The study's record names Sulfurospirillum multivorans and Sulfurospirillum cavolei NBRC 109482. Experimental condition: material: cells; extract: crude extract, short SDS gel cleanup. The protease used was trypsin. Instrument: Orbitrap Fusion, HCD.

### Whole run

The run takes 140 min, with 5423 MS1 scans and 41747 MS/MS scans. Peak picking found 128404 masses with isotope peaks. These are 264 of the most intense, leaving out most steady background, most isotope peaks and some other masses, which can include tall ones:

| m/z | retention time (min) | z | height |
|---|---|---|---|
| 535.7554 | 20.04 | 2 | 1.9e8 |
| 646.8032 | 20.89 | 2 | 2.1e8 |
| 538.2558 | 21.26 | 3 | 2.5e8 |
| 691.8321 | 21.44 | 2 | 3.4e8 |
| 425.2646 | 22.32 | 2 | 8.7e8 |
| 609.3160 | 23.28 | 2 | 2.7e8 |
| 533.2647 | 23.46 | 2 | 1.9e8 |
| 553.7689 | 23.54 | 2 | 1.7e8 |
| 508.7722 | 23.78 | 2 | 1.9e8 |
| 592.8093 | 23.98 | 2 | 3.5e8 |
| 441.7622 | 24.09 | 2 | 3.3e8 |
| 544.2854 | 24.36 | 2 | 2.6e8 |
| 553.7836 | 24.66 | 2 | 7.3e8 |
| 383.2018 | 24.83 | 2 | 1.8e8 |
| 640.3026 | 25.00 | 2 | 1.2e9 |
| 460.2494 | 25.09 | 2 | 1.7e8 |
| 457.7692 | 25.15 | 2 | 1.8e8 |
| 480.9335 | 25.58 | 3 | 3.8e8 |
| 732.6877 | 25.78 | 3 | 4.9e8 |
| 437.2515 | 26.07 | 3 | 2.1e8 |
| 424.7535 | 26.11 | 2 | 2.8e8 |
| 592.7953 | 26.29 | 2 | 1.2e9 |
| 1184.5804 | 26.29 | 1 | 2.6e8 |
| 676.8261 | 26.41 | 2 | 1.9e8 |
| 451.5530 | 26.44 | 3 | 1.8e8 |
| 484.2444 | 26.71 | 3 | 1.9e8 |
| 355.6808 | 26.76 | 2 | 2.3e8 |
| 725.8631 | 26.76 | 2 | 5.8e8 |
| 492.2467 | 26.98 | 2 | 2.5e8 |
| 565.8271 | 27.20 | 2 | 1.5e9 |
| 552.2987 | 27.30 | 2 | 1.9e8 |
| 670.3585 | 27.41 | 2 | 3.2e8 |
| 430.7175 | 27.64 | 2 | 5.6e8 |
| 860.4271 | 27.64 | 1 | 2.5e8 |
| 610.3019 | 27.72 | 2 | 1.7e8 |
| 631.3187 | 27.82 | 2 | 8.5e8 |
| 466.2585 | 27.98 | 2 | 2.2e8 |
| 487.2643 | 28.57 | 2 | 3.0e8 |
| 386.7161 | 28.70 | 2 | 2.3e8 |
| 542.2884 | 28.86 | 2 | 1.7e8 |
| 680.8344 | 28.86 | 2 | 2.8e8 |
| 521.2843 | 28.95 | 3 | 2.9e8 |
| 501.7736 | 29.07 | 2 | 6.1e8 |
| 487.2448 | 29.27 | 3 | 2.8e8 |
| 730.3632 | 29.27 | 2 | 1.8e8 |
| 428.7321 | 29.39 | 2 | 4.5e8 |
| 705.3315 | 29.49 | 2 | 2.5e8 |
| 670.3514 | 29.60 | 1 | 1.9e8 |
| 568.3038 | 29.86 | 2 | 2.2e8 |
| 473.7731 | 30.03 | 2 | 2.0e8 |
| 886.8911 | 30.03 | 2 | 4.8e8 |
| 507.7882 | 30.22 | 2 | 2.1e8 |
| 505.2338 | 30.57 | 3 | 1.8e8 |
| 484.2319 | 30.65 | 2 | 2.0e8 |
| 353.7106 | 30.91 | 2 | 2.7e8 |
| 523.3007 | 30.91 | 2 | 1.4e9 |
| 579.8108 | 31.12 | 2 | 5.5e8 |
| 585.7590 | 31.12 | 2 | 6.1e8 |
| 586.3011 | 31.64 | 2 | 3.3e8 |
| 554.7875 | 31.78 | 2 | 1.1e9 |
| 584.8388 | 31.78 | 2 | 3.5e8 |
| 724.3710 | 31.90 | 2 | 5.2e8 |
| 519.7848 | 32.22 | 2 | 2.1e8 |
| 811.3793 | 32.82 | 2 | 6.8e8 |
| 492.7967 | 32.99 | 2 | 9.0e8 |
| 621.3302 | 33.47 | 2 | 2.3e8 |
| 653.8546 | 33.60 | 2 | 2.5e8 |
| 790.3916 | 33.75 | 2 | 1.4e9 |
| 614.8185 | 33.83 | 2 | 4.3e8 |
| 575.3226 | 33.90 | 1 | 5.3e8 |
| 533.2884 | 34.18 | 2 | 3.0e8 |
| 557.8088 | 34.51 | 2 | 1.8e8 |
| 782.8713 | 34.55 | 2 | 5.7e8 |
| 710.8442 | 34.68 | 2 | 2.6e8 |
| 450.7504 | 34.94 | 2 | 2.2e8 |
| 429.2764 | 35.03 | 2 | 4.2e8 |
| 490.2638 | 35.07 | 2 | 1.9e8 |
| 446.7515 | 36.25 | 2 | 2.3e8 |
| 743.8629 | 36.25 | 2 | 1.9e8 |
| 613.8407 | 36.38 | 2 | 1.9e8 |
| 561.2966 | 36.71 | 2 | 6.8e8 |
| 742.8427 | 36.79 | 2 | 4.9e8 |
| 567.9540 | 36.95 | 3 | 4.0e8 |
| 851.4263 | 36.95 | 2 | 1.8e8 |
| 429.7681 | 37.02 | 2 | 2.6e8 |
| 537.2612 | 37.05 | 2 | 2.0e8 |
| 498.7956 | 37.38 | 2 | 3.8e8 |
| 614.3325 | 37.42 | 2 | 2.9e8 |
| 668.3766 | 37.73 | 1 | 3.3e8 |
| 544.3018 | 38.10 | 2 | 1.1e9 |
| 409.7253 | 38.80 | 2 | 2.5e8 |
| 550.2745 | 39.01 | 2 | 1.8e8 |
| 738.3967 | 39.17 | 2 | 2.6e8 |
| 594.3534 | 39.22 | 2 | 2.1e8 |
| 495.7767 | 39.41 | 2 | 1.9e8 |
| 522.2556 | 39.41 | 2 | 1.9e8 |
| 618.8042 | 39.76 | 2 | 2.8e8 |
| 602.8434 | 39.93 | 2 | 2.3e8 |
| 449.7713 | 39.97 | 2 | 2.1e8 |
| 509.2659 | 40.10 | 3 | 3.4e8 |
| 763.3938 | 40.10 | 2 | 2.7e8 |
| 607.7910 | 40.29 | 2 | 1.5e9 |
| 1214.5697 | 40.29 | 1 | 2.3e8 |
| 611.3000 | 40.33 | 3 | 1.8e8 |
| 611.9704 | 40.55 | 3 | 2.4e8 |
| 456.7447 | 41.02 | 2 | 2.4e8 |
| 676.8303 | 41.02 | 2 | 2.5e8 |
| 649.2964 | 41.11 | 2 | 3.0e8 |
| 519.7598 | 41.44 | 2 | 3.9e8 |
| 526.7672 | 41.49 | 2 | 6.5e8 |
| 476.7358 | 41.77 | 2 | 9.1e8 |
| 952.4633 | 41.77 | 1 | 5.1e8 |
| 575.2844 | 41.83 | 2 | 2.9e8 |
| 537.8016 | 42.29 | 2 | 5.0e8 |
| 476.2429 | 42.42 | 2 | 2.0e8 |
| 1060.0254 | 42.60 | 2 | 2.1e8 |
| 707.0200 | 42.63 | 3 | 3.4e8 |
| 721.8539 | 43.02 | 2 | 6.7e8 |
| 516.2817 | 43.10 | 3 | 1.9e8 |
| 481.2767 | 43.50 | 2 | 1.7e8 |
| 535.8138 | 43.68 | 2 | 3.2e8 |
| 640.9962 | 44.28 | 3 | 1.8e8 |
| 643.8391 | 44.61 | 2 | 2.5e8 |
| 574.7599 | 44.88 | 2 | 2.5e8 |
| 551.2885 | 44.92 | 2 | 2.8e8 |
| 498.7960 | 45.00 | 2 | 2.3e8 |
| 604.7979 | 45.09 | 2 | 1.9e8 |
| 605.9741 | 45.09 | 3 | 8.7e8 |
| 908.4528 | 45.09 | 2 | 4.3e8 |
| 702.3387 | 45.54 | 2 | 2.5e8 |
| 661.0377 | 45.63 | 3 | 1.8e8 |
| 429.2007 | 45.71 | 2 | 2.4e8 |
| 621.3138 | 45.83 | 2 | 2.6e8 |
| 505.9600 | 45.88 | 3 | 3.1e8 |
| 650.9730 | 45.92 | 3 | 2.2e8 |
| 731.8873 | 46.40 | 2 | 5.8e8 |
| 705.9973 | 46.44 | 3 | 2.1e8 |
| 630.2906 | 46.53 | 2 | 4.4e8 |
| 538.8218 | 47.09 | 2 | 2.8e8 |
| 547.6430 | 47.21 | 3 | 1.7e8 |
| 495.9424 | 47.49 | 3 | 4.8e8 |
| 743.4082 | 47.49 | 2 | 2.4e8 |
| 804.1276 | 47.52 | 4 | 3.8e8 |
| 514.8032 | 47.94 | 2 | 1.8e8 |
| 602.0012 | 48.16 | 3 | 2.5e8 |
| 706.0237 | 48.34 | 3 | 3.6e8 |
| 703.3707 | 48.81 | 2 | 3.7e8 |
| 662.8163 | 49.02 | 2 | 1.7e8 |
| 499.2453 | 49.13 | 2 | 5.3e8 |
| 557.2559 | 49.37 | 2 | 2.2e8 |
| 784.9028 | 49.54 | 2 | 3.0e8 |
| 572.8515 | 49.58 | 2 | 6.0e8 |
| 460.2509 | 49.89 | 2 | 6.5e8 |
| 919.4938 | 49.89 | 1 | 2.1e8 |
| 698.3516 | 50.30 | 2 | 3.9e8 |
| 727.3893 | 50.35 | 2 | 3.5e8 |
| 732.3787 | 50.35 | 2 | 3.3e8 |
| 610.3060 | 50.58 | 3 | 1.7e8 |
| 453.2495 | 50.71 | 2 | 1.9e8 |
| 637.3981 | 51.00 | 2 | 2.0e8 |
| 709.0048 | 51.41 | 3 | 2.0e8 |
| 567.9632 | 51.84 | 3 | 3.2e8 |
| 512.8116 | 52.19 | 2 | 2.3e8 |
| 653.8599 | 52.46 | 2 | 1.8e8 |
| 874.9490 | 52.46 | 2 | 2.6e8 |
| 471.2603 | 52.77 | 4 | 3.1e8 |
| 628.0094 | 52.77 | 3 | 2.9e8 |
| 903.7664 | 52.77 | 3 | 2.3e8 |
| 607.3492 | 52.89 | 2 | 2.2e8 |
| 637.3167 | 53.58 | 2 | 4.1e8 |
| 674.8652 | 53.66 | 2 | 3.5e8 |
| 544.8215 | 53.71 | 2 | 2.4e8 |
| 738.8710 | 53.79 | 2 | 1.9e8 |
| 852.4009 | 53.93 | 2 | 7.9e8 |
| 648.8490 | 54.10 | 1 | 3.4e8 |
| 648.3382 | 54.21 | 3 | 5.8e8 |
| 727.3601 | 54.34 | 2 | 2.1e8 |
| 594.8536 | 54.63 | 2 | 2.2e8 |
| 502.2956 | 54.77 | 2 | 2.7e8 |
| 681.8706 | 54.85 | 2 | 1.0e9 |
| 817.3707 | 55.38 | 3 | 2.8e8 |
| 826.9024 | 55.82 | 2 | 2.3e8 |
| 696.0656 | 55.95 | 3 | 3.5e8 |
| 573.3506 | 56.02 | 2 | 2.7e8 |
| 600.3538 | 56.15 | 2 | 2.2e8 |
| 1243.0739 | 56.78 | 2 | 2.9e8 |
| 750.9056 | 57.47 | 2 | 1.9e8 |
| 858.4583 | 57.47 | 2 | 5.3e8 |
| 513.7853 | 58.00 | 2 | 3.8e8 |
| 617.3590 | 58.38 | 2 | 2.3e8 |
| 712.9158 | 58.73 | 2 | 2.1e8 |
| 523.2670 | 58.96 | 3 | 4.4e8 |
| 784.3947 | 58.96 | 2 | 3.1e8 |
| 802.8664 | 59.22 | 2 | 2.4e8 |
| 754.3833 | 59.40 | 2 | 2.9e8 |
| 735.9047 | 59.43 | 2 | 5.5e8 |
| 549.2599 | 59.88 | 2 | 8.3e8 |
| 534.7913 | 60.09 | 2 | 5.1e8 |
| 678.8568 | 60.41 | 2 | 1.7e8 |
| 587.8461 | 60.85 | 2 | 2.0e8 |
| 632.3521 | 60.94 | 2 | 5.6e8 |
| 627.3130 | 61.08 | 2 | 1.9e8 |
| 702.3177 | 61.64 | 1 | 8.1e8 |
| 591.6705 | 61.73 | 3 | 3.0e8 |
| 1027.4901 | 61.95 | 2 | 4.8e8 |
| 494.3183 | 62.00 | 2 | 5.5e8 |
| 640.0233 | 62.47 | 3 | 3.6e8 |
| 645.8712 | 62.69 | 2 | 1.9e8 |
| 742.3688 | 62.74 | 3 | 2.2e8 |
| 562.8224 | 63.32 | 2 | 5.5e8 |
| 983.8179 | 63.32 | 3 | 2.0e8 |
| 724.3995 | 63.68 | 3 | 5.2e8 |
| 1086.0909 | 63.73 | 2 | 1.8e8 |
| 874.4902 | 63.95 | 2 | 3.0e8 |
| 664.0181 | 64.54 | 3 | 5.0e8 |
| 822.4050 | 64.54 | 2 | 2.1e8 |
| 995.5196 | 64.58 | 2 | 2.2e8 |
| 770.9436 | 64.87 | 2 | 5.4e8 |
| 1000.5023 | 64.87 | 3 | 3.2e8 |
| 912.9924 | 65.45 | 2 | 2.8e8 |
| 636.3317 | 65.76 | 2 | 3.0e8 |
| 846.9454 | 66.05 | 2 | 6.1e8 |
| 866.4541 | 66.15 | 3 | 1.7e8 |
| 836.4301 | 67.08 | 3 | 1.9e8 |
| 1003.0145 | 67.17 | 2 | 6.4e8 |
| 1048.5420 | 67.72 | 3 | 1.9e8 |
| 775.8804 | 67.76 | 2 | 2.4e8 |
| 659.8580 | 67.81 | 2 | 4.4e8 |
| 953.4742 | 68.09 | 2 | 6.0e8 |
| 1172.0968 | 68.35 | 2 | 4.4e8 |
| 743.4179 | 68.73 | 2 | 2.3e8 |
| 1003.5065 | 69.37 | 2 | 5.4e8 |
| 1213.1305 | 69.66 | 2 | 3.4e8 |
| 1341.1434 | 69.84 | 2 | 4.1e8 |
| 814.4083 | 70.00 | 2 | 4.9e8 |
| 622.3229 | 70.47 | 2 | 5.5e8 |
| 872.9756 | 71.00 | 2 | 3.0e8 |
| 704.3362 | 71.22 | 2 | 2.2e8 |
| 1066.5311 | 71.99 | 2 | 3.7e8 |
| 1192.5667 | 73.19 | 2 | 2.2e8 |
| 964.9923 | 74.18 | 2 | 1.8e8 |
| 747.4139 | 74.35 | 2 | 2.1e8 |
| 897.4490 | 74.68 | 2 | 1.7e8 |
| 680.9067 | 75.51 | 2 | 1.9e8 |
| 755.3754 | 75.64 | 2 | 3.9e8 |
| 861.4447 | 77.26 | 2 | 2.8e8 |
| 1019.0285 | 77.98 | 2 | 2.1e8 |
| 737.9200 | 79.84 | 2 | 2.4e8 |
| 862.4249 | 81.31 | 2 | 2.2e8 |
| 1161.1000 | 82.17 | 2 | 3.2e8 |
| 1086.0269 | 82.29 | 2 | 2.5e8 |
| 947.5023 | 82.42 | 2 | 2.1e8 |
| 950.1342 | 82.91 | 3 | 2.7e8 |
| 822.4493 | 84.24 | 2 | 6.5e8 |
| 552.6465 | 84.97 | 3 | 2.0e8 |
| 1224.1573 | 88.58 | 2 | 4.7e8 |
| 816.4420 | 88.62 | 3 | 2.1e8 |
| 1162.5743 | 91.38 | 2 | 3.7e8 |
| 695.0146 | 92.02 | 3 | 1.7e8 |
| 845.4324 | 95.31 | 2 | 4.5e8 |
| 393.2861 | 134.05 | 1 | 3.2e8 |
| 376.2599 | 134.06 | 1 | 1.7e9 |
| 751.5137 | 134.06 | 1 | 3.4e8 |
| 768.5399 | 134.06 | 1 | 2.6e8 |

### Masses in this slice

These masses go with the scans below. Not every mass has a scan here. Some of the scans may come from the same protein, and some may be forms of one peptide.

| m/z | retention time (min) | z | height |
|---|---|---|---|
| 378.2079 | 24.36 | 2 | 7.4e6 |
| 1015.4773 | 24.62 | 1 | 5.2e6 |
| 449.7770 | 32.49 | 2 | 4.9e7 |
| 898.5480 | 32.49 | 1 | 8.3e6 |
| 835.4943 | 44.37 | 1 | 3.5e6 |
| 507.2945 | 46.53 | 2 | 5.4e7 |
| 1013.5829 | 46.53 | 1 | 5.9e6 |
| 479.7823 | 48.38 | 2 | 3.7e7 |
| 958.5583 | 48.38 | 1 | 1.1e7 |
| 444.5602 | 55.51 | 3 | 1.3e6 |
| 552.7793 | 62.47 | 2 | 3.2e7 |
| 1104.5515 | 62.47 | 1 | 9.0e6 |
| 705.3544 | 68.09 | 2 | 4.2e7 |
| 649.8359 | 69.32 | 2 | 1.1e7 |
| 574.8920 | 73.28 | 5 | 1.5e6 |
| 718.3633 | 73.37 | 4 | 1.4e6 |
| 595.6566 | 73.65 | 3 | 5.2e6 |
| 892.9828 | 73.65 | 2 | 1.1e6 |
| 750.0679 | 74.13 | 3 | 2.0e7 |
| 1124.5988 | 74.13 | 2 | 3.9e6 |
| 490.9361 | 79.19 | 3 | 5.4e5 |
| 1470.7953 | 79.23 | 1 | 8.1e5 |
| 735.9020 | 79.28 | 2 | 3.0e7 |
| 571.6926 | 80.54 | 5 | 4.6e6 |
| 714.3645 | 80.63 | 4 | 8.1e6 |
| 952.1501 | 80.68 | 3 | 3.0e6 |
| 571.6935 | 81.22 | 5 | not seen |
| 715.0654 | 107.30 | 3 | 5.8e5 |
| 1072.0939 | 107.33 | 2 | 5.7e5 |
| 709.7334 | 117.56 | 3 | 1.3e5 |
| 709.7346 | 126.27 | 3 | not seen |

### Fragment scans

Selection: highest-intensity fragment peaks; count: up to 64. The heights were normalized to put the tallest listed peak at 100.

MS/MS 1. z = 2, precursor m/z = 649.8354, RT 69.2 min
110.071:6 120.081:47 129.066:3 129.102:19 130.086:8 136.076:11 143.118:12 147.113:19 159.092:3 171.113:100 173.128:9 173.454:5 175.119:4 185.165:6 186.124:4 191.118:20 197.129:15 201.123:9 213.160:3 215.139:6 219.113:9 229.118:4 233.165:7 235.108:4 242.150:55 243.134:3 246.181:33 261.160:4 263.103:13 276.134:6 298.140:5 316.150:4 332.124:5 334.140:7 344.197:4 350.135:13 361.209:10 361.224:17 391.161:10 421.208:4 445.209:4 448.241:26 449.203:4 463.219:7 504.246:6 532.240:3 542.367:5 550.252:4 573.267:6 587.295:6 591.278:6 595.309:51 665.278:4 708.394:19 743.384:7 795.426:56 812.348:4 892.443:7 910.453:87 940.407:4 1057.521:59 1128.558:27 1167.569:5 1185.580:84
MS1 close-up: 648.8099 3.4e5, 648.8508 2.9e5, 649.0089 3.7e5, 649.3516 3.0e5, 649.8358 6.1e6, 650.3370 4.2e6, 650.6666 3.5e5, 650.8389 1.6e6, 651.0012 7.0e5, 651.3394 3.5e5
Peptide call: IGAFDSIFSDVK
Posterior probability: 0.99
Fragment assignments:
mz,ion
120.081,immonium F
129.066,GA internal
129.102,y1-H2O
130.086,y1-NH3
143.118,a2
147.113,y1
171.113,b2
173.128,SI-CO internal
191.118,AF-CO internal
201.123,SI internal
219.113,AF internal
233.165,IF-CO internal
235.108,FS internal
242.150,b3
246.181,y2
261.160,IF internal
263.103,FD internal
276.134,GAF internal
298.140,DSI-H2O internal
316.150,DSI internal
332.124,FDS-H2O internal
334.140,AFD internal
350.135,FDS internal
361.209,y3
391.161,GAFD internal
448.241,y4
449.203,FSDV internal
463.219,FDSI internal
504.246,b5
573.267,b6-H2O
591.278,b6
595.309,y5
708.394,y6
795.426,y7
892.443,y8-H2O
910.453,y8
1057.521,y9
1128.558,y10
1167.569,y11-H2O
1185.580,y11

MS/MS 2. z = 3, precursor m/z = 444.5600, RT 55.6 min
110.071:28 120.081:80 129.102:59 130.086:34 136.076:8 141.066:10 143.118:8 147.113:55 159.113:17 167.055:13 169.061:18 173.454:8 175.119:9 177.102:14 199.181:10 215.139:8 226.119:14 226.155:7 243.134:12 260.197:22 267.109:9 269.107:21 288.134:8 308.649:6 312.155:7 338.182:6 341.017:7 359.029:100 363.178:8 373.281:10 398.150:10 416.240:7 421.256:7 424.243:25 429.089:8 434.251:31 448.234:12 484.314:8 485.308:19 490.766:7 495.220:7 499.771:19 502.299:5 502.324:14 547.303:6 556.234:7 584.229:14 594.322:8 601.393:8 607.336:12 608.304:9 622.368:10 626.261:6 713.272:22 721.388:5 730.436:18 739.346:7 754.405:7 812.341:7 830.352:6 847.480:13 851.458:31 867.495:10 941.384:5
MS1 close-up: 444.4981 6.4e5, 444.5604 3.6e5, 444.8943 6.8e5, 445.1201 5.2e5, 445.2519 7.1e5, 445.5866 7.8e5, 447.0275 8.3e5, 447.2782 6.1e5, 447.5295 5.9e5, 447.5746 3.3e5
Peptide call: EGFMHEVELIK
Posterior probability: 0.99
Fragment assignments:
mz,ion
110.071,immonium H
120.081,immonium F
129.102,y1-H2O
130.086,y1-NH3
147.113,y1
169.061,b2-H2O
215.139,EL-CO internal
243.134,EL internal
260.197,y2
267.109,HE internal
269.107,MH internal
373.281,y3
398.150,MHE internal
434.251,y7²⁺
484.314,y4-H2O
490.766,y8-H2O²⁺
495.220,HEVE internal
499.771,y8²⁺
502.324,y4
584.229,b5-H2O
601.393,y5
713.272,b6-H2O
730.436,y6
812.341,b7-H2O
830.352,b7
867.495,y7
941.384,b8-H2O

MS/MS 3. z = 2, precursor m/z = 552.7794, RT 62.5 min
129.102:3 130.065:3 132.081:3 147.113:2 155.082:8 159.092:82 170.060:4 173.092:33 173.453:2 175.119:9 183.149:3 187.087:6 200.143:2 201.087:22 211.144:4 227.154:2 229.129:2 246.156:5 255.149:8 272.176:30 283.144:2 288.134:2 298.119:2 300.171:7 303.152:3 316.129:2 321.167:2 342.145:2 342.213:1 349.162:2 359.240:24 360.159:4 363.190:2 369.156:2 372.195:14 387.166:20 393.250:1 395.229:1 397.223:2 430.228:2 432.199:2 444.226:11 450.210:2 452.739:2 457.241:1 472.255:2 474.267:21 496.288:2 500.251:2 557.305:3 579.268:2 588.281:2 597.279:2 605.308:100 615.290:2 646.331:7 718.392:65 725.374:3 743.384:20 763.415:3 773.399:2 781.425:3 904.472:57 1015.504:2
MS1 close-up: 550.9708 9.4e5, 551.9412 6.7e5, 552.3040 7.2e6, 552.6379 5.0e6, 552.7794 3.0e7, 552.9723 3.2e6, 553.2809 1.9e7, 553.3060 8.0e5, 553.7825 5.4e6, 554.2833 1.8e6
Peptide call: AEWIMDLAR
Posterior probability: 0.99
Fragment assignments:
mz,ion
159.092,immonium W
173.092,a2
175.119,y1
201.087,b2
229.129,y2-NH3
246.156,y2
272.176,WI-CO internal
288.134,EW-CO internal
298.119,EW-H2O internal
300.171,WI internal
316.129,EW internal
342.213,y3-NH3
359.240,y3
360.159,IMD internal
369.156,b3-H2O
387.166,b3
444.226,y7-NH3²⁺
452.739,y7²⁺
457.241,y4-NH3
472.255,a4
474.267,y4
500.251,b4
588.281,y5-NH3
605.308,y5
718.392,y6
904.472,y7
1015.504,y8-H2O

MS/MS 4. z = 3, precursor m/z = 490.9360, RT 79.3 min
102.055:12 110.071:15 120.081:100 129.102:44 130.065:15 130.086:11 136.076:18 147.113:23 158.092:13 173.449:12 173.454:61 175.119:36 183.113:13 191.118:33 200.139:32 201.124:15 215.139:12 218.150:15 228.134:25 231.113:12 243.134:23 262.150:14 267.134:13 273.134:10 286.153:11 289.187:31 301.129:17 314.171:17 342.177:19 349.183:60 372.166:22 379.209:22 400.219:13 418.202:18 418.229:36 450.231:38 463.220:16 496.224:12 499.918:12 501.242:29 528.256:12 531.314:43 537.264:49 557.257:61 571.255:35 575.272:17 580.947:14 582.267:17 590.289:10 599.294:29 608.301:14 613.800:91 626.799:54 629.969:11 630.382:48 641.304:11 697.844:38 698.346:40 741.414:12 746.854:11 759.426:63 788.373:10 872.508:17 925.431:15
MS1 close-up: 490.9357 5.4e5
Peptide call: NINWAIEVLEAAK
Posterior probability: 0.99
Fragment assignments:
mz,ion
102.055,immonium E
129.102,y1-H2O
130.086,y1-NH3
147.113,y1
200.139,a2
201.124,y2-NH3
218.150,y2
228.134,b2
289.187,y3
314.171,AIE internal
342.177,b3
372.166,NWA internal
400.219,y4-H2O
418.229,y4
528.256,b4
531.314,y5
582.267,b5-NH3
599.294,b5
630.382,y6
741.414,y7-H2O
759.426,y7
872.508,y8

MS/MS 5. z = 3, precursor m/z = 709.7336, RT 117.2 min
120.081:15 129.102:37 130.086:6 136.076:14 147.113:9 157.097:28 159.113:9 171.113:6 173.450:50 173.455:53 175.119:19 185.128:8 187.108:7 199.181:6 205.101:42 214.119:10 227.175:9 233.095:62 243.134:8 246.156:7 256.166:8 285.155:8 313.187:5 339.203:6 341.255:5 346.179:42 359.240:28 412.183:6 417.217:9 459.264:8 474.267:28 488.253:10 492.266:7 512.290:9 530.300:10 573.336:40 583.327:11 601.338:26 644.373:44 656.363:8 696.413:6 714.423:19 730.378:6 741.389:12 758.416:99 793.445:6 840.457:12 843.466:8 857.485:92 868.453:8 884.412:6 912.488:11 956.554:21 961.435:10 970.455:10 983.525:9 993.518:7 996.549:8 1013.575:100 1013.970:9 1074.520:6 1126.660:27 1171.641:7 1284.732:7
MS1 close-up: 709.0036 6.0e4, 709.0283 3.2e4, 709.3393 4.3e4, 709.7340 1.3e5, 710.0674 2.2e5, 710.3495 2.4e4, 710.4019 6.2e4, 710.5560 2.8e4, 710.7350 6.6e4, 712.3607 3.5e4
Peptide call: TMLLAAIESALGVVNAVDIAR
Posterior probability: 0.99
Fragment assignments:
mz,ion
129.102,GV-CO internal
157.097,GV internal
171.113,LG internal
175.119,y1
185.128,LA internal
199.181,LL-CO internal
205.101,a2
214.119,VN internal
227.175,LL internal
233.095,b2
243.134,IE internal
246.156,y2
256.166,LAA internal
285.155,VNA internal
313.187,VVN internal
346.179,b3
359.240,y3
459.264,b4
474.267,y4
512.290,b5-H2O
530.300,b5
573.336,y5
583.327,b6-H2O
601.338,b6
644.373,y6
696.413,b7-H2O
714.423,b7
741.389,y7-NH3
758.416,y7
840.457,y8-NH3
843.466,b8
857.485,y8
912.488,b9-H2O
956.554,y9
983.525,b10-H2O
996.549,y10-NH3
1013.575,y10
1126.660,y11
1171.641,b12
1284.732,y13

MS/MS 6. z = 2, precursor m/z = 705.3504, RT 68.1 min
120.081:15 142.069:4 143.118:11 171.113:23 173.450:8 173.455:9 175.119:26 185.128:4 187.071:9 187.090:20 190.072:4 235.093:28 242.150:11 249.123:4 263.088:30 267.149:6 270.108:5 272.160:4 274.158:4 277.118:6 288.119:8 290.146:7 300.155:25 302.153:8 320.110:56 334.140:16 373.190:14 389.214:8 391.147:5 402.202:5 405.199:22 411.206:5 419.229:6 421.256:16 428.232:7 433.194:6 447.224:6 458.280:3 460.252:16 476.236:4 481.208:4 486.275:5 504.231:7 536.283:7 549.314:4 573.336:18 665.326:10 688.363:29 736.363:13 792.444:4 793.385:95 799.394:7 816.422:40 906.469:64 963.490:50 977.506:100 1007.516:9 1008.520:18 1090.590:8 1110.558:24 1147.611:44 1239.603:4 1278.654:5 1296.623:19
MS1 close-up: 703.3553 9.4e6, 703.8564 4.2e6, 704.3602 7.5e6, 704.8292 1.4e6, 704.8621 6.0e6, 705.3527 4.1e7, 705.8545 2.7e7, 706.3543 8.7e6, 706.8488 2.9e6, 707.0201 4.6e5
Peptide call: MMGIALGAEDFVR
Posterior probability: 0.99
Fragment assignments:
mz,ion
120.081,immonium F
143.118,GI-CO internal
171.113,GI internal
175.119,y1
185.128,IA internal
235.093,a2
242.150,GIA internal
263.088,b2
302.153,MGI internal
320.110,b3
373.190,MGIA internal
405.199,a4
421.256,y3
433.194,b4
476.236,a5
504.231,b5
536.283,y4
665.326,y5
736.363,y6
793.385,y7
906.469,y8
977.506,y9
1090.590,y10
1147.611,y11
1278.654,y12

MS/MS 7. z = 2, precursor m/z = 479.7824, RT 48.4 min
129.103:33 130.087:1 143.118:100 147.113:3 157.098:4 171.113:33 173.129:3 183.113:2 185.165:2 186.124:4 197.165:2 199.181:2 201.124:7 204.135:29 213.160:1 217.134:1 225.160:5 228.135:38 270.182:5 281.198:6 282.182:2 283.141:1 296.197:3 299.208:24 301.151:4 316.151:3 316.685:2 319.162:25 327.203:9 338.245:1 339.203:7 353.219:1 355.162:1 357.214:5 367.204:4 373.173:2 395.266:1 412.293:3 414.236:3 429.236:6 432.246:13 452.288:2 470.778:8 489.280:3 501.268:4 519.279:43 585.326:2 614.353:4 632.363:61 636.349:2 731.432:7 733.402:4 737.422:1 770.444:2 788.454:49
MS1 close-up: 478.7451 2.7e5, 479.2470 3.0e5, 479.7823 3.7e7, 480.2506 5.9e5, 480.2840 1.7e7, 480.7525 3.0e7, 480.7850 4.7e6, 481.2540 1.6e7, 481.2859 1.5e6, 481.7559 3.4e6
Peptide call: GLGVISLDGK
Posterior probability: 0.99
Fragment assignments:
mz,ion
129.103,y1-H2O
130.087,y1-NH3
143.118,a2
147.113,y1
157.098,GV internal
171.113,b2
173.129,IS-CO internal
183.113,IS-H2O internal
185.165,VI-CO internal
186.124,y2-H2O
201.124,IS internal
204.135,y2
213.160,VI internal
228.135,b3
270.182,LGV internal
299.208,a4
301.151,y3-H2O
316.151,SLD internal
316.685,y6²⁺
319.162,y3
327.203,b4
357.214,y7-H2O²⁺
373.173,SLDG internal
414.236,y4-H2O
429.236,ISLD internal
432.246,y4
470.778,precursor-H2O²⁺
501.268,y5-H2O
519.279,y5
614.353,y6-H2O
632.363,y6
731.432,y7
737.422,b8-H2O
770.444,y8-H2O
788.454,y8

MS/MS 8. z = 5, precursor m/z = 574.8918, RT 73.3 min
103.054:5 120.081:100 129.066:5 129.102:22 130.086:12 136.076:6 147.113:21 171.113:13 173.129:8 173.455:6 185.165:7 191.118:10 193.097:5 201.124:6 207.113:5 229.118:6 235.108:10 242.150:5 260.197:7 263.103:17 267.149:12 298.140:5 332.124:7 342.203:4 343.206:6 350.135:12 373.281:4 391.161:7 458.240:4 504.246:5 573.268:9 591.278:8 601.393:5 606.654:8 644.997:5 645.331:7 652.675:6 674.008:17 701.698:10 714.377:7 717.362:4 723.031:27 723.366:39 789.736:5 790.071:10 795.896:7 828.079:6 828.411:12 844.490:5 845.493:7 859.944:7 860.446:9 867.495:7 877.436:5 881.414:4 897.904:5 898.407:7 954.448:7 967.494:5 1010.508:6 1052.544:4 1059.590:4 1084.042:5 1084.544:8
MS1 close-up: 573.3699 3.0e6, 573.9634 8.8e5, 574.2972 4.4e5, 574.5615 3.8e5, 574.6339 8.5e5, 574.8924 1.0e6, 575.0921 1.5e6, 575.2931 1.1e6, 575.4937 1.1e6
Compared with scan 2, the neutral mass is about 1538.76 Da heavier. Recurring here: that scan's y1, y2, y3, y5 and y7.
Peptide call: IGAFDSIFSDVKDKEGFM(+15.99)HEVELIK
Posterior probability: 0.99
Fragment assignments:
mz,ion
120.081,immonium F
129.066,GA internal
129.102,y1-H2O
130.086,y1-NH3
147.113,y1
171.113,b2
173.129,SI-CO internal
201.124,SI internal
207.113,FS-CO internal
229.118,EV internal
235.108,FS internal
242.150,b3
260.197,y2
263.103,FD internal
332.124,FDS-H2O internal
342.203,VEL internal
350.135,FDS internal
373.281,y3
391.161,GAFD internal
504.246,b5
573.268,b6-H2O
591.278,b6
601.393,y5
606.654,y15³⁺
644.997,y16³⁺
645.331,y16³⁺ M+1
674.008,y17³⁺
723.031,y18³⁺
723.366,y18³⁺ M+1
789.736,y20³⁺
790.071,y20³⁺ M+1
795.896,y13²⁺
828.079,y21³⁺
828.411,y21³⁺ M+1
859.944,y14²⁺
860.446,y14²⁺ M+1
867.495,y7
1010.508,y17²⁺
1084.042,y18²⁺
1084.544,y18²⁺ M+1

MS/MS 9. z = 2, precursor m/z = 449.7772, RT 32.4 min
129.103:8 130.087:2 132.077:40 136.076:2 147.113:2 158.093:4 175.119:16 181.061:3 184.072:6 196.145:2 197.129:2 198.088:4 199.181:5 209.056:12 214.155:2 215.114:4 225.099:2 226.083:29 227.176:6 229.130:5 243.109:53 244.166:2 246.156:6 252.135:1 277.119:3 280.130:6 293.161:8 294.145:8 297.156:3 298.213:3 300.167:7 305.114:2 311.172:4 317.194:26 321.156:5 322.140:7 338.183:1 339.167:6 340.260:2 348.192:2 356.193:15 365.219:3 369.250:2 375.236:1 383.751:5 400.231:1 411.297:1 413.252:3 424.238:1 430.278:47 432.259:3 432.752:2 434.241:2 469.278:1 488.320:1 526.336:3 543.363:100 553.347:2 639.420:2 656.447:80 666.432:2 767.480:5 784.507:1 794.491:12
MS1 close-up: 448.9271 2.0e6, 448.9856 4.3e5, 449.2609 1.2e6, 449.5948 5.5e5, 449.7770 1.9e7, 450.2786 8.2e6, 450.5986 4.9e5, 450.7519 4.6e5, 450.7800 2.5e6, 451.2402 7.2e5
Peptide call: NQILLAAR
Posterior probability: 0.99
Fragment assignments:
mz,ion
158.093,y1-NH3
175.119,y1
199.181,IL-CO internal
215.114,a2
225.099,b2-H2O
226.083,b2-NH3
227.176,IL internal
229.130,y2-NH3
243.109,b2
246.156,y2
298.213,LLA internal
300.167,y3-NH3
317.194,y3
338.183,b3-H2O
339.167,b3-NH3
340.260,ILL internal
356.193,b3
369.250,LLAA internal
411.297,ILLA internal
413.252,y4-NH3
430.278,y4
469.278,b4
526.336,y5-NH3
543.363,y5
639.420,y6-NH3
656.447,y6
767.480,y7-NH3
784.507,y7

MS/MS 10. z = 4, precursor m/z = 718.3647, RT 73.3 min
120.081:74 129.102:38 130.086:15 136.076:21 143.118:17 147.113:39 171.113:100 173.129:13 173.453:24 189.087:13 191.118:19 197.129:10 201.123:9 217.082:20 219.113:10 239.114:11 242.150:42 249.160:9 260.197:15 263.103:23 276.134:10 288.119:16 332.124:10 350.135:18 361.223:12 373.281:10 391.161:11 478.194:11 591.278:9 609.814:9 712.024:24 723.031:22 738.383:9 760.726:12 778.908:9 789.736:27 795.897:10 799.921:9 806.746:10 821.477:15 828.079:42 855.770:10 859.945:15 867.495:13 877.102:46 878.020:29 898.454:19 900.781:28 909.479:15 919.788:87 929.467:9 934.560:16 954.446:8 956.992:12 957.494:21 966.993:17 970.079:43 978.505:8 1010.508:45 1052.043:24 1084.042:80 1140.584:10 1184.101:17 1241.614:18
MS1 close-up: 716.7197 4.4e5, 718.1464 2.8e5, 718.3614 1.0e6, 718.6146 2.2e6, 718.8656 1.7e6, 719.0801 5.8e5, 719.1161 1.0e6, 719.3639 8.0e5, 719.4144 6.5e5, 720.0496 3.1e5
The same neutral mass as scan 8, in a different charge state and at about the same time. Shared peaks include that scan's y7, y13²⁺, y14²⁺, y17²⁺, y18²⁺, y18³⁺, y20³⁺ and y21³⁺.
Peptide call: IGAFDSIFSDVKDKEGFM(+15.99)HEVELIK
Posterior probability: 0.99
Fragment assignments:
mz,ion
120.081,immonium F
129.102,y1-H2O
130.086,y1-NH3
143.118,a2
147.113,y1
171.113,b2
173.129,SI-CO internal
191.118,AF-CO internal
201.123,SI internal
219.113,AF internal
242.150,b3
260.197,y2
263.103,FD internal
276.134,GAF internal
332.124,FDS-H2O internal
350.135,FDS internal
373.281,y3
391.161,GAFD internal
591.278,b6
609.814,y10²⁺
723.031,y18³⁺
738.383,y12²⁺
760.726,y19³⁺
789.736,y20³⁺
795.897,y13²⁺
828.079,y21³⁺
859.945,y14²⁺
867.495,y7
877.102,y22³⁺
900.781,y23³⁺
909.479,y15²⁺
919.788,y24³⁺
966.993,y16²⁺
978.505,y17-CH4SO²⁺
1010.508,y17²⁺
1052.043,y18-CH4SO²⁺
1084.042,y18²⁺
1140.584,y19²⁺
1184.101,y20²⁺
1241.614,y21²⁺

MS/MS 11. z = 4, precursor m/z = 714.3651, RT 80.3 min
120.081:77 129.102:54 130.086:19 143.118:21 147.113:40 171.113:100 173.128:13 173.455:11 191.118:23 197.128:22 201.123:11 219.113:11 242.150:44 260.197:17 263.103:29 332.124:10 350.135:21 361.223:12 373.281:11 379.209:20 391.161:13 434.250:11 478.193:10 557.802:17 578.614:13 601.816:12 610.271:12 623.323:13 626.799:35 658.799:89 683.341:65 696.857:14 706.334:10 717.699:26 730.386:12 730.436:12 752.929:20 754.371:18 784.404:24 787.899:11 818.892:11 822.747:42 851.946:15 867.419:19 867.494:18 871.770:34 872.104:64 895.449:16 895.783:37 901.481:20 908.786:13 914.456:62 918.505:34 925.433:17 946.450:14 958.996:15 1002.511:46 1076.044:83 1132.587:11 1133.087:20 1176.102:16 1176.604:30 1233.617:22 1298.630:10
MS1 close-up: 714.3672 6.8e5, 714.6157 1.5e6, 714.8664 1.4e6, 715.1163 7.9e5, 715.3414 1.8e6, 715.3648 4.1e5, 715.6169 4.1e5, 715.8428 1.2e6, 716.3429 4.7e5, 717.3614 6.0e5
Relative to scan 8, this peptide measures about 15.99 Da lighter. The peaks in common include scan 8's b2, b3, y1, y2, y3 and y7. Moved by the same mass, divided by the ion's charge: that scan's y13²⁺ to 787.899, y14²⁺ to 851.946, y17²⁺ to 1002.511, y18²⁺ to 1076.044, y18³⁺ to 717.699.
Peptide call: IGAFDSIFSDVKDKEGFMHEVELIK
Posterior probability: 0.99
Fragment assignments:
mz,ion
120.081,immonium F
129.102,y1-H2O
130.086,y1-NH3
143.118,a2
147.113,y1
171.113,b2
173.128,SI-CO internal
191.118,AF-CO internal
201.123,SI internal
219.113,AF internal
242.150,b3
260.197,y2
263.103,FD internal
332.124,FDS-H2O internal
350.135,FDS internal
373.281,y3
391.161,GAFD internal
434.250,y7²⁺
601.816,y10²⁺
717.699,y18³⁺
730.386,y12²⁺
730.436,y6
784.404,y20³⁺
787.899,y13²⁺
822.747,y21³⁺
851.946,y14²⁺
867.494,y7
871.770,y22³⁺
872.104,y22³⁺ M+1
895.449,y23³⁺
895.783,y23³⁺ M+1
901.481,y15²⁺
914.456,y24³⁺
958.996,y16²⁺
1002.511,y17²⁺
1076.044,y18²⁺
1132.587,y19²⁺
1133.087,y19²⁺ M+1
1176.102,y20²⁺
1176.604,y20²⁺ M+1
1233.617,y21²⁺
1298.630,y22-NH3²⁺

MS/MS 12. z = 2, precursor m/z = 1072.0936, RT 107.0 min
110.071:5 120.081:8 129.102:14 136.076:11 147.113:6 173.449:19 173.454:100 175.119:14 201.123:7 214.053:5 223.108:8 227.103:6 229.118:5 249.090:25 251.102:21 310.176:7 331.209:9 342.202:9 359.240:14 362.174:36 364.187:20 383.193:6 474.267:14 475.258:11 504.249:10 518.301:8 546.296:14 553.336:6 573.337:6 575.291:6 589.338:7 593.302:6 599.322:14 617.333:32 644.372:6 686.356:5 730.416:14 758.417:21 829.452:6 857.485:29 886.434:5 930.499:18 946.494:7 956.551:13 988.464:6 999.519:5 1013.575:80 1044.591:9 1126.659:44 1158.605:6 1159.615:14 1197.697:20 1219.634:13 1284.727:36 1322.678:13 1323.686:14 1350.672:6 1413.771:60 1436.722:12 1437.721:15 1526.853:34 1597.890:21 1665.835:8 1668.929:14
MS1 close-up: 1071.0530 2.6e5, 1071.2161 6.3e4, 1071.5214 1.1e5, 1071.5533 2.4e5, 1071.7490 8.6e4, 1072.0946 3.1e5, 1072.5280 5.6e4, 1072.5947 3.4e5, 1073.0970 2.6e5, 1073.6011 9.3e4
Relative to scan 5, the neutral mass is about 15.99 Da heavier. Shared peaks include that scan's y5, y6, y7, y8, y9, y10, y11 and y13. Moved by the same mass: that scan's b2 to 249.090, b3 to 362.174, b4 to 475.258, b5 to 546.296, b6 to 617.333.
Peptide call: TM(+15.99)LLAAIESALGVVNAVDIAR
Posterior probability: 0.99
Fragment assignments:
mz,ion
175.119,y1
201.123,DI-CO internal
229.118,DI internal
249.090,b2
359.240,y3
362.174,b3
474.267,y4
475.258,b4
518.301,a5
546.296,b5
553.336,b6-CH4SO
573.337,y5
589.338,a6
599.322,b6-H2O
617.333,b6
644.372,y6
730.416,b7
758.417,y7
857.485,y8
946.494,b9
956.551,y9
999.519,b10-H2O
1013.575,y10
1126.659,y11
1197.697,y12
1284.727,y13
1413.771,y14
1526.853,y15
1597.890,y16
1668.929,y17
Looks chimeric with: SYLIDLNYDITEAANIGVR [z=2] - b2 251.102, y3 331.209, b3 364.187, y8 829.452, y9 930.499, y11 1158.605

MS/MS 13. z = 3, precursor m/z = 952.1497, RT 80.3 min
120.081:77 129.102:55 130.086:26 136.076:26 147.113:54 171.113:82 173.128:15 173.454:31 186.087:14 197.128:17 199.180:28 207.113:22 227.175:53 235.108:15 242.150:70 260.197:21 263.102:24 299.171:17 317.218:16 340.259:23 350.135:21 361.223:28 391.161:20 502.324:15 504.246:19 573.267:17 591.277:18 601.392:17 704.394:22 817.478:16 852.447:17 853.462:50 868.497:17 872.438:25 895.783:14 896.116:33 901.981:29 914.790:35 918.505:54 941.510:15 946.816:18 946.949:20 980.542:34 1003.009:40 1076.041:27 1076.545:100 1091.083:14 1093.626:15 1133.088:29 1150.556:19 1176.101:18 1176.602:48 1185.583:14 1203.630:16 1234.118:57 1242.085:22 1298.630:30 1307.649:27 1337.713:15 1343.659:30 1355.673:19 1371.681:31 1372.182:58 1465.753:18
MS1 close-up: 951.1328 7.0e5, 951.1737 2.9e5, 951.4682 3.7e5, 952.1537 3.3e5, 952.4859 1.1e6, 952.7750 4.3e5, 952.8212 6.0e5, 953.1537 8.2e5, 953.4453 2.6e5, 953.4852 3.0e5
Same neutral mass as scan 11, at another charge and at about the same time. The peaks in common include that scan's b2, b3, y1, y2, y18²⁺ and y20²⁺.
Peptide call: IGAFDSIFSDVKDKEGFMHEVELIK
Posterior probability: 0.90
Fragment assignments:
mz,ion
120.081,immonium F
129.102,y1-H2O
130.086,y1-NH3
147.113,y1
171.113,b2
242.150,b3
260.197,y2
350.135,FDS internal
391.161,GAFD internal
502.324,y4
504.246,b5
573.267,b6-H2O
591.277,b6
601.392,y5
1076.041,y18²⁺
1176.101,y20²⁺
1176.602,y20²⁺ M+1
1298.630,y22-NH3²⁺

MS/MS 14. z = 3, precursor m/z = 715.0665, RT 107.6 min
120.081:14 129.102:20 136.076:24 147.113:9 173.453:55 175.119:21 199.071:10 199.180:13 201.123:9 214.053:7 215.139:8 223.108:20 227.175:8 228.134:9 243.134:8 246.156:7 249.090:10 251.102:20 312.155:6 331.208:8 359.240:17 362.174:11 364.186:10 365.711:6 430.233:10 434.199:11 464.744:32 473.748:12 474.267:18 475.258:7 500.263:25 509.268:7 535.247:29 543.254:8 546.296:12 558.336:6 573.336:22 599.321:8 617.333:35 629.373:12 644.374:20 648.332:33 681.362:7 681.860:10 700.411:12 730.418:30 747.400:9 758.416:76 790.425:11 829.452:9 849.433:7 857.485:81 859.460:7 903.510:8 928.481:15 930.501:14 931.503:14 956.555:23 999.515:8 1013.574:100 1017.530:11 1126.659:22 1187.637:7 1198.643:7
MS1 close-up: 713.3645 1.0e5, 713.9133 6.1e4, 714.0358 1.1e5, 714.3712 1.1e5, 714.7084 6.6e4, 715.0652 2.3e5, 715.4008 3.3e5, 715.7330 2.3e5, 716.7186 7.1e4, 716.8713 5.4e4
The same neutral mass as scan 12, at another charge. Shared peaks include that scan's y4, y5, y6, y7, y8, y9, y10 and y11.
Peptide call: TM(+15.99)LLAAIESALGVVNAVDIAR
Posterior probability: 0.99
Fragment assignments:
mz,ion
175.119,y1
199.180,LL-CO internal
215.139,IE-CO internal
227.175,LL internal
243.134,IE internal
246.156,y2
249.090,b2
359.240,y3
362.174,b3
474.267,y4
475.258,b4
546.296,b5
573.336,y5
599.321,b6-H2O
617.333,b6
644.374,y6
730.418,b7
758.416,y7
857.485,y8
859.460,b8
928.481,b9-H2O
956.555,y9
999.515,b10-H2O
1013.574,y10
1017.530,b10
1126.659,y11
1187.637,b12
Looks chimeric with: SYLIDLNYDITEAANIGVR [z=3] - b2 251.102, y3 331.208, b3 364.186, y5 558.336, y6 629.373, y7 700.411, y8 829.452, y9 930.501

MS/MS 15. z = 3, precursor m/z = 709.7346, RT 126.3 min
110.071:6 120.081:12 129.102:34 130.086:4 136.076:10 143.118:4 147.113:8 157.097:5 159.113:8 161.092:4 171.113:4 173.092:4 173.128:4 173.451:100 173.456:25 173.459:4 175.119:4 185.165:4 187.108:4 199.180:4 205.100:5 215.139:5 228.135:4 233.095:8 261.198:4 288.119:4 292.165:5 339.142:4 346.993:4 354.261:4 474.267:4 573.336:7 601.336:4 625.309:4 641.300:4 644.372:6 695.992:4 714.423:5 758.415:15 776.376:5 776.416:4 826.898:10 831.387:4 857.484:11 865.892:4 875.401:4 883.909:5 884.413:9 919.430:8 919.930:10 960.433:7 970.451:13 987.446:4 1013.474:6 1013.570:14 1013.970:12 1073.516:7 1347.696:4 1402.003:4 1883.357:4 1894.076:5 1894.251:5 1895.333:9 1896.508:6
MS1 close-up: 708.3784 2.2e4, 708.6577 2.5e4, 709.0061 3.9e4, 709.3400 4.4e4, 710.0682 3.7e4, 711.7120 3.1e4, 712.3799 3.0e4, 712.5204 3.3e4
The same precursor as scan 5, but 9 min later. Recurring here: that scan's b7, y1, y4, y5, y6, y7, y8 and y10.
Peptide call: TMLLAAIESALGVVNAVDIAR
Posterior probability: 0.99
Fragment assignments:
mz,ion
175.119,y1
205.100,a2
233.095,b2
474.267,y4
573.336,y5
601.336,b6
644.372,y6
714.423,b7
758.415,y7
857.484,y8
1013.570,y10

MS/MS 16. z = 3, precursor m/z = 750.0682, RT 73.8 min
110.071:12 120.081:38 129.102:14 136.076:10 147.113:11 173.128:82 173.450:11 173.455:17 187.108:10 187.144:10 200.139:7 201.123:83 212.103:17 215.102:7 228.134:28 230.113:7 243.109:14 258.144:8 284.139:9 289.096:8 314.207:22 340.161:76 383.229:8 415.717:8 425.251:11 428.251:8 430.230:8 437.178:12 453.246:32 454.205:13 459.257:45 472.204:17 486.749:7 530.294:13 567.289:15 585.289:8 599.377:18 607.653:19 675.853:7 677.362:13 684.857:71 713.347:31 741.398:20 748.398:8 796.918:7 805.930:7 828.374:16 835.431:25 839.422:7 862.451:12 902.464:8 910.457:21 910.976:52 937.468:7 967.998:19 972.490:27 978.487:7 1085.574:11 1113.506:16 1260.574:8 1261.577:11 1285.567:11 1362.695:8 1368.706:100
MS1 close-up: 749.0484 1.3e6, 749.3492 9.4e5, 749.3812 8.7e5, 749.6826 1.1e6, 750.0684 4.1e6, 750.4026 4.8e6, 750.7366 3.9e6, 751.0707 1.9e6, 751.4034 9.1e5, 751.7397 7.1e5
Peptide call: SLINPNQIPWLHSAFAPSQK
Posterior probability: 0.99
Fragment assignments:
mz,ion
110.071,immonium H
120.081,immonium F
129.102,y1-H2O
147.113,y1
173.128,a2
200.139,IN-CO internal
201.123,b2
212.103,NP internal
228.134,IN internal
243.109,NQ internal
258.144,y2-NH3
284.139,PW internal
314.207,b3
340.161,PNQ internal
428.251,b4
453.246,PNQI internal
454.205,NPNQ internal
459.257,y4
486.749,y9²⁺
530.294,y5
675.853,y12-H2O²⁺
677.362,y6
684.857,y12²⁺
741.398,y13²⁺
748.398,y7
796.918,y14-NH3²⁺
835.431,y8
862.451,y15²⁺
902.464,y16-NH3²⁺
910.976,y16²⁺
967.998,y17²⁺
972.490,y9
1085.574,y10
1368.706,y12

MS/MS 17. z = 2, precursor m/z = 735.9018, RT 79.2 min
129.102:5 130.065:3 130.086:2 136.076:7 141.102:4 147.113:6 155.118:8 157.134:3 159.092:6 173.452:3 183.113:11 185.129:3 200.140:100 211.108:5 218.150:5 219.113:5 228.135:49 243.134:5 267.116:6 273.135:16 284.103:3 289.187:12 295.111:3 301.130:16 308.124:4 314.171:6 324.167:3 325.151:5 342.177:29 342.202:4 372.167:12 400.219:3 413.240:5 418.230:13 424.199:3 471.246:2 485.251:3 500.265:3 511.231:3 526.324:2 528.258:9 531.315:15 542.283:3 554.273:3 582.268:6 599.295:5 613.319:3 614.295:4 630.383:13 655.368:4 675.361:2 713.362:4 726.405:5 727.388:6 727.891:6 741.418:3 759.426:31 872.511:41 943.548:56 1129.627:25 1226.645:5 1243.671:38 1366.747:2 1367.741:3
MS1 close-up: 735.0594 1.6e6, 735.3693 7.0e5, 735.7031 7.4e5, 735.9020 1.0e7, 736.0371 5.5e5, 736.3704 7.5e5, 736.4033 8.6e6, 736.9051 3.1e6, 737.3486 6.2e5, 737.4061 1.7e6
The same neutral mass as scan 4, at another charge and at about the same time. The peaks in common include scan 4's y1, y2, y3, y4, y5, y6, y7 and y8.
Peptide call: NINWAIEVLEAAK
Posterior probability: 0.99
Fragment assignments:
mz,ion
129.102,y1-H2O
130.086,y1-NH3
147.113,y1
157.134,AI-CO internal
159.092,immonium W
185.129,AI internal
200.140,a2
211.108,b2-NH3
218.150,y2
228.135,b2
243.134,IE internal
273.135,NW-CO internal
289.187,y3
301.130,NW internal
314.171,AIE internal
324.167,b3-H2O
325.151,b3-NH3
342.177,b3
342.202,IEV internal
372.167,NWA internal
400.219,y4-H2O
413.240,AIEV internal
418.230,y4
471.246,EVLE internal
485.251,INWA internal
500.265,a4
511.231,b4-NH3
528.258,b4
531.315,y5
582.268,b5-NH3
599.295,b5
630.383,y6
727.388,precursor-NH3²⁺
727.891,precursor-NH3²⁺ M+1
741.418,y7-H2O
759.426,y7
872.511,y8
943.548,y9
1129.627,y10
1226.645,y11-NH3
1243.671,y11

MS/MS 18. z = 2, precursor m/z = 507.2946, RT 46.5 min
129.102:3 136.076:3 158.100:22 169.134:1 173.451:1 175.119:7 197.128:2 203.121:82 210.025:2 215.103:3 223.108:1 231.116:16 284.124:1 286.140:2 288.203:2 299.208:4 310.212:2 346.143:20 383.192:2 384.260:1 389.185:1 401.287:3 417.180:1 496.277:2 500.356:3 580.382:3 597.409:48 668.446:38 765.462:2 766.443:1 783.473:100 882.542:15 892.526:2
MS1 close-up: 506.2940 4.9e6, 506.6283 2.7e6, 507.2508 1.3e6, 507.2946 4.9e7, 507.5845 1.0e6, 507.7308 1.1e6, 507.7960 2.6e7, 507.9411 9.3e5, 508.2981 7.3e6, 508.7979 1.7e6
Peptide call: MVDAPVILR
Posterior probability: 0.99
Fragment assignments:
mz,ion
169.134,PV-CO internal
175.119,y1
197.128,PV internal
203.121,a2
215.103,VD internal
231.116,b2
284.124,DAP internal
286.140,VDA internal
288.203,y2
299.208,y5²⁺
310.212,PVI internal
346.143,b3
383.192,VDAP internal
384.260,y3-NH3
389.185,a4
401.287,y3
417.180,b4
500.356,y4
580.382,y5-NH3
597.409,y5
668.446,y6
765.462,y7-H2O
766.443,y7-NH3
783.473,y7
882.542,y8

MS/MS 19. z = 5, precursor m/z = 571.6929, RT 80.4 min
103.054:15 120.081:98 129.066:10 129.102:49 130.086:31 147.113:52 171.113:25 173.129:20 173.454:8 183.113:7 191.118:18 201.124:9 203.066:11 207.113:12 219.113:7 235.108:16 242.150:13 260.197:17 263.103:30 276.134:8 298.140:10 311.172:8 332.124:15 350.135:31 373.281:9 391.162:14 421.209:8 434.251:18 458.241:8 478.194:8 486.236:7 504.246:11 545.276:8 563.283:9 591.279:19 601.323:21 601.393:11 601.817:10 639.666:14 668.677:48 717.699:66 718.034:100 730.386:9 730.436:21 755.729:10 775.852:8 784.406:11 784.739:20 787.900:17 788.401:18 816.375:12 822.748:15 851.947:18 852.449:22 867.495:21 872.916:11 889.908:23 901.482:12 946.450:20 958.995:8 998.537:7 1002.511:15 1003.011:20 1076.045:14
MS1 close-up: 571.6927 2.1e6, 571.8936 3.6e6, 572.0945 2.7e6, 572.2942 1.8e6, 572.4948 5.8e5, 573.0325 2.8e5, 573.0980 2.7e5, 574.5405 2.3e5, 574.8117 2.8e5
Same neutral mass as scan 13, in a different charge state and at about the same time. The peaks in common include scan 13's b2, b3, b5, b6, y1, y2, y5 and y18²⁺.
Peptide call: IGAFDSIFSDVKDKEGFMHEVELIK
Posterior probability: 0.99
Fragment assignments:
mz,ion
120.081,immonium F
129.066,GA internal
129.102,y1-H2O
130.086,y1-NH3
147.113,y1
171.113,b2
173.129,SI-CO internal
183.113,SI-H2O internal
191.118,AF-CO internal
201.124,SI internal
203.066,DS internal
207.113,FS-CO internal
219.113,AF internal
235.108,FS internal
242.150,b3
260.197,y2
263.103,FD internal
276.134,GAF internal
332.124,FDS-H2O internal
350.135,FDS internal
373.281,y3
391.162,GAFD internal
434.251,y7²⁺
486.236,b5-H2O
504.246,b5
563.283,a6
591.279,b6
601.323,y15³⁺
601.393,y5
601.817,y10²⁺
639.666,y16³⁺
668.677,y17³⁺
717.699,y18³⁺
718.034,y18³⁺ M+1
730.386,y12²⁺
730.436,y6
784.406,y20³⁺
784.739,y20³⁺ M+1
787.900,y13²⁺
788.401,y13²⁺ M+1
822.748,y21³⁺
851.947,y14²⁺
852.449,y14²⁺ M+1
867.495,y7
901.482,y15²⁺
958.995,y16²⁺
998.537,y8
1002.511,y17²⁺
1003.011,y17²⁺ M+1
1076.045,y18²⁺

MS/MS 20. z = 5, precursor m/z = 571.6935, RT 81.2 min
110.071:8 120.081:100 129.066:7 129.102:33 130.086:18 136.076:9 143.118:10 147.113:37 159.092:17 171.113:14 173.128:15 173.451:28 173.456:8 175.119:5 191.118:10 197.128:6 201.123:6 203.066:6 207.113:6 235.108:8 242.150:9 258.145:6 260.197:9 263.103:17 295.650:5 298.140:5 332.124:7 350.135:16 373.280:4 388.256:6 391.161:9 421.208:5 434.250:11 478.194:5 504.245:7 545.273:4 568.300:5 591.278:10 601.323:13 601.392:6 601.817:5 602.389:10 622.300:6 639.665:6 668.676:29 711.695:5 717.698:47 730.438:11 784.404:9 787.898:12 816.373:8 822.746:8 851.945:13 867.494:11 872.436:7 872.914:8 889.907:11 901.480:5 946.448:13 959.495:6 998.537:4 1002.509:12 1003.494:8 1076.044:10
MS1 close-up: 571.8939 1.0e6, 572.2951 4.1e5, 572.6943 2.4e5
Same neutral mass as scan 11, at another charge. Recurring here: scan 11's y13²⁺, y14²⁺, y15²⁺, y17²⁺, y18²⁺, y18³⁺, y20³⁺ and y21³⁺.
Peptide call: IGAFDSIFSDVKDKEGFMHEVELIK
Posterior probability: 0.99
Fragment assignments:
mz,ion
110.071,immonium H
120.081,immonium F
129.066,GA internal
129.102,y1-H2O
130.086,y1-NH3
143.118,a2
147.113,y1
171.113,b2
173.128,SI-CO internal
201.123,SI internal
203.066,DS internal
207.113,FS-CO internal
235.108,FS internal
242.150,b3
258.145,KE internal
260.197,y2
263.103,FD internal
332.124,FDS-H2O internal
350.135,FDS internal
373.280,y3
391.161,GAFD internal
434.250,y7²⁺
504.245,b5
568.300,y14³⁺
591.278,b6
601.323,y15³⁺
601.392,y5
601.817,y10²⁺
639.665,y16³⁺
668.676,y17³⁺
717.698,y18³⁺
730.438,y6
784.404,y20³⁺
787.898,y13²⁺
822.746,y21³⁺
851.945,y14²⁺
867.494,y7
901.480,y15²⁺
998.537,y8
1002.509,y17²⁺
1076.044,y18²⁺

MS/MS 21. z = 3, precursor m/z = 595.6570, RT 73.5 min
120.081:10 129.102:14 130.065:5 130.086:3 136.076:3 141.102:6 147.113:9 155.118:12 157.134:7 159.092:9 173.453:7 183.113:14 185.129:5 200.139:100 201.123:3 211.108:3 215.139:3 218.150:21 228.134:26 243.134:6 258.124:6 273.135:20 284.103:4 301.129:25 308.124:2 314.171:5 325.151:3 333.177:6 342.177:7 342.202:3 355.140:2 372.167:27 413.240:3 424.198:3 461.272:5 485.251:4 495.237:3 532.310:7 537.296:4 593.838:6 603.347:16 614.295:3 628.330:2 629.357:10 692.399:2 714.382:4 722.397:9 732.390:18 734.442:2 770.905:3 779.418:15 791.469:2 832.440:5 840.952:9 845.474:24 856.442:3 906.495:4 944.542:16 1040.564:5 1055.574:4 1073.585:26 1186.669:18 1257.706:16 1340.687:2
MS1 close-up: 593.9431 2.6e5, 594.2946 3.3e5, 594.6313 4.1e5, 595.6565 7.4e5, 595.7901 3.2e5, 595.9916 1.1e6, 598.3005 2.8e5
Relative to scan 17, this peptide measures about 314.16 Da heavier. Shared peaks include that scan's b2, b3, y1 and y2. Moved by the same mass: that scan's y3 to 603.347 (y6 here), y4 to 732.390 (y7 here), y5 to 845.474 (y8 here), y6 to 944.542 (y9 here), y7 to 1073.585 (y10 here).
Peptide call: NINWAIEVLEAAKDAK
Posterior probability: 0.99
Fragment assignments:
mz,ion
129.102,y1-H2O
130.086,y1-NH3
147.113,y1
157.134,AI-CO internal
159.092,immonium W
185.129,AI internal
200.139,a2
201.123,y2-NH3
211.108,b2-NH3
215.139,IE-CO internal
218.150,y2
228.134,b2
243.134,IE internal
258.124,WA internal
273.135,NW-CO internal
301.129,NW internal
314.171,AIE internal
325.151,b3-NH3
333.177,y3
342.177,b3
342.202,IEV internal
372.167,NWA internal
413.240,AIEV internal
461.272,y4
485.251,INWA internal
532.310,y5
537.296,y10²⁺
593.838,y11²⁺
603.347,y6
629.357,y12²⁺
714.382,y7-H2O
722.397,y13²⁺
732.390,y7
770.905,y14-NH3²⁺
779.418,y14²⁺
845.474,y8
944.542,y9
1055.574,y10-H2O
1073.585,y10
1186.669,y11
1257.706,y12

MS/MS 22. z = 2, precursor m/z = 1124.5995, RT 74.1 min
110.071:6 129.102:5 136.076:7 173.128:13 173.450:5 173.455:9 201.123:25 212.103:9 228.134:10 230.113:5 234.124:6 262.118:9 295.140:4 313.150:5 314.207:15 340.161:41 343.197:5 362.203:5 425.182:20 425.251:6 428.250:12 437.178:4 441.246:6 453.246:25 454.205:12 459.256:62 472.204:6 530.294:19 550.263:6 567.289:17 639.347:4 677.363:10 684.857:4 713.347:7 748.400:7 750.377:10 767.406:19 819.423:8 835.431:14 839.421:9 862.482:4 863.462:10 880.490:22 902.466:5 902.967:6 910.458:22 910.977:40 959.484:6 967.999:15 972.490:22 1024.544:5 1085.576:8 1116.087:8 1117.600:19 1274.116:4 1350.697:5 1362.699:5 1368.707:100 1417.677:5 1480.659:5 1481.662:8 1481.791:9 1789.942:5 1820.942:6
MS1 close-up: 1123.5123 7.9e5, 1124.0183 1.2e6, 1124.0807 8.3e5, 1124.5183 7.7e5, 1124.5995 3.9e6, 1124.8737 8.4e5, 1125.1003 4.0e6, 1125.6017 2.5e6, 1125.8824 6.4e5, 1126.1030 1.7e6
The same neutral mass as scan 16, at another charge and at about the same time. The peaks in common include scan 16's y7, y8, y9, y10, y12, y12²⁺, y16²⁺ and y17²⁺.
Peptide call: SLINPNQIPWLHSAFAPSQK
Posterior probability: 0.99
Fragment assignments:
mz,ion
110.071,immonium H
129.102,y1-H2O
173.128,a2
201.123,b2
212.103,NP internal
228.134,IN internal
295.140,PSQ-H2O internal
313.150,PSQ internal
314.207,b3
340.161,PNQ internal
362.203,y3
428.250,b4
441.246,y4-H2O
453.246,PNQI internal
454.205,NPNQ internal
459.256,y4
530.294,y5
639.347,b6
677.363,y6
684.857,y12²⁺
748.400,y7
750.377,b7-NH3
767.406,b7
835.431,y8
862.482,b8-H2O
863.462,b8-NH3
880.490,b8
902.466,y16-NH3²⁺
902.967,y16-NH3²⁺ M+1
910.977,y16²⁺
959.484,y17-NH3²⁺
967.999,y17²⁺
972.490,y9
1024.544,y18²⁺
1085.576,y10
1116.087,precursor-NH3²⁺
1350.697,y12-H2O
1368.707,y12
1481.791,y13
1789.942,b16
1820.942,y16

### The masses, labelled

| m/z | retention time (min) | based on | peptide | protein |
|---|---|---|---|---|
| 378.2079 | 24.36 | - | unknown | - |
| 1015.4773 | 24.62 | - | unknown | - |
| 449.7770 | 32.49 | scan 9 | NQILLAAR | citE |
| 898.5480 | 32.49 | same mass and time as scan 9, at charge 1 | NQILLAAR | citE |
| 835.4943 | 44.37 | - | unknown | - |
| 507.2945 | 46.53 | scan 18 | MVDAPVILR | citE |
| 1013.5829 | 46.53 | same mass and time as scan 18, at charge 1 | MVDAPVILR | citE |
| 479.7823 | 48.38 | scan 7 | GLGVISLDGK | citE |
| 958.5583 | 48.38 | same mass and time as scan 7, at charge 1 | GLGVISLDGK | citE |
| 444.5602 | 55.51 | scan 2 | EGFMHEVELIK | citE |
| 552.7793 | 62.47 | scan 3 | AEWIMDLAR | citE |
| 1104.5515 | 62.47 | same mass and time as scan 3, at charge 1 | AEWIMDLAR | citE |
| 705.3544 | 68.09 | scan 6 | MMGIALGAEDFVR | citE |
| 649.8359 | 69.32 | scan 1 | IGAFDSIFSDVK | citE |
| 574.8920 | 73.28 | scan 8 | IGAFDSIFSDVKDKEGFM(+15.99)HEVELIK | citE |
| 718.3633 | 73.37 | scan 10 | IGAFDSIFSDVKDKEGFM(+15.99)HEVELIK | citE |
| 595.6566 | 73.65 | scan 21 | NINWAIEVLEAAKDAK | citE |
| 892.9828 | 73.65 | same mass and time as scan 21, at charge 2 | NINWAIEVLEAAKDAK | citE |
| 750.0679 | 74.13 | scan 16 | SLINPNQIPWLHSAFAPSQK | citE |
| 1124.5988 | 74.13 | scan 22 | SLINPNQIPWLHSAFAPSQK | citE |
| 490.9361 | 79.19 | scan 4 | NINWAIEVLEAAK | citE |
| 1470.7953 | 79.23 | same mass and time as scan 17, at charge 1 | NINWAIEVLEAAK | citE |
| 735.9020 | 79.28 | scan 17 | NINWAIEVLEAAK | citE |
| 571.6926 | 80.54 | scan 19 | IGAFDSIFSDVKDKEGFMHEVELIK | citE |
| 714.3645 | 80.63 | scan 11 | IGAFDSIFSDVKDKEGFMHEVELIK | citE |
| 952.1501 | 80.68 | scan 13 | IGAFDSIFSDVKDKEGFMHEVELIK | citE |
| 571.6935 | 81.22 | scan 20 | IGAFDSIFSDVKDKEGFMHEVELIK | citE |
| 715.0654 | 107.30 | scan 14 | TM(+15.99)LLAAIESALGVVNAVDIAR | citE |
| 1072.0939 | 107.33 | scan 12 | TM(+15.99)LLAAIESALGVVNAVDIAR | citE |
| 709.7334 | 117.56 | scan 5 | TMLLAAIESALGVVNAVDIAR | citE |
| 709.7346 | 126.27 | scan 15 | TMLLAAIESALGVVNAVDIAR | citE |

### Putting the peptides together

- Scans 1, 2, 3, 4, 5, 6, 7, 8, 9, 10, 11, 12, 13, 14, 15, 16, 17, 18, 19, 20, 21 and 22: 12 peptides of Citrate lyase subunit beta (citE, A0AA86ANL9). These scans cover residues 123-143, 148-160, 178-185, 189-213, 221-256 and 259-286 of its 295 residues.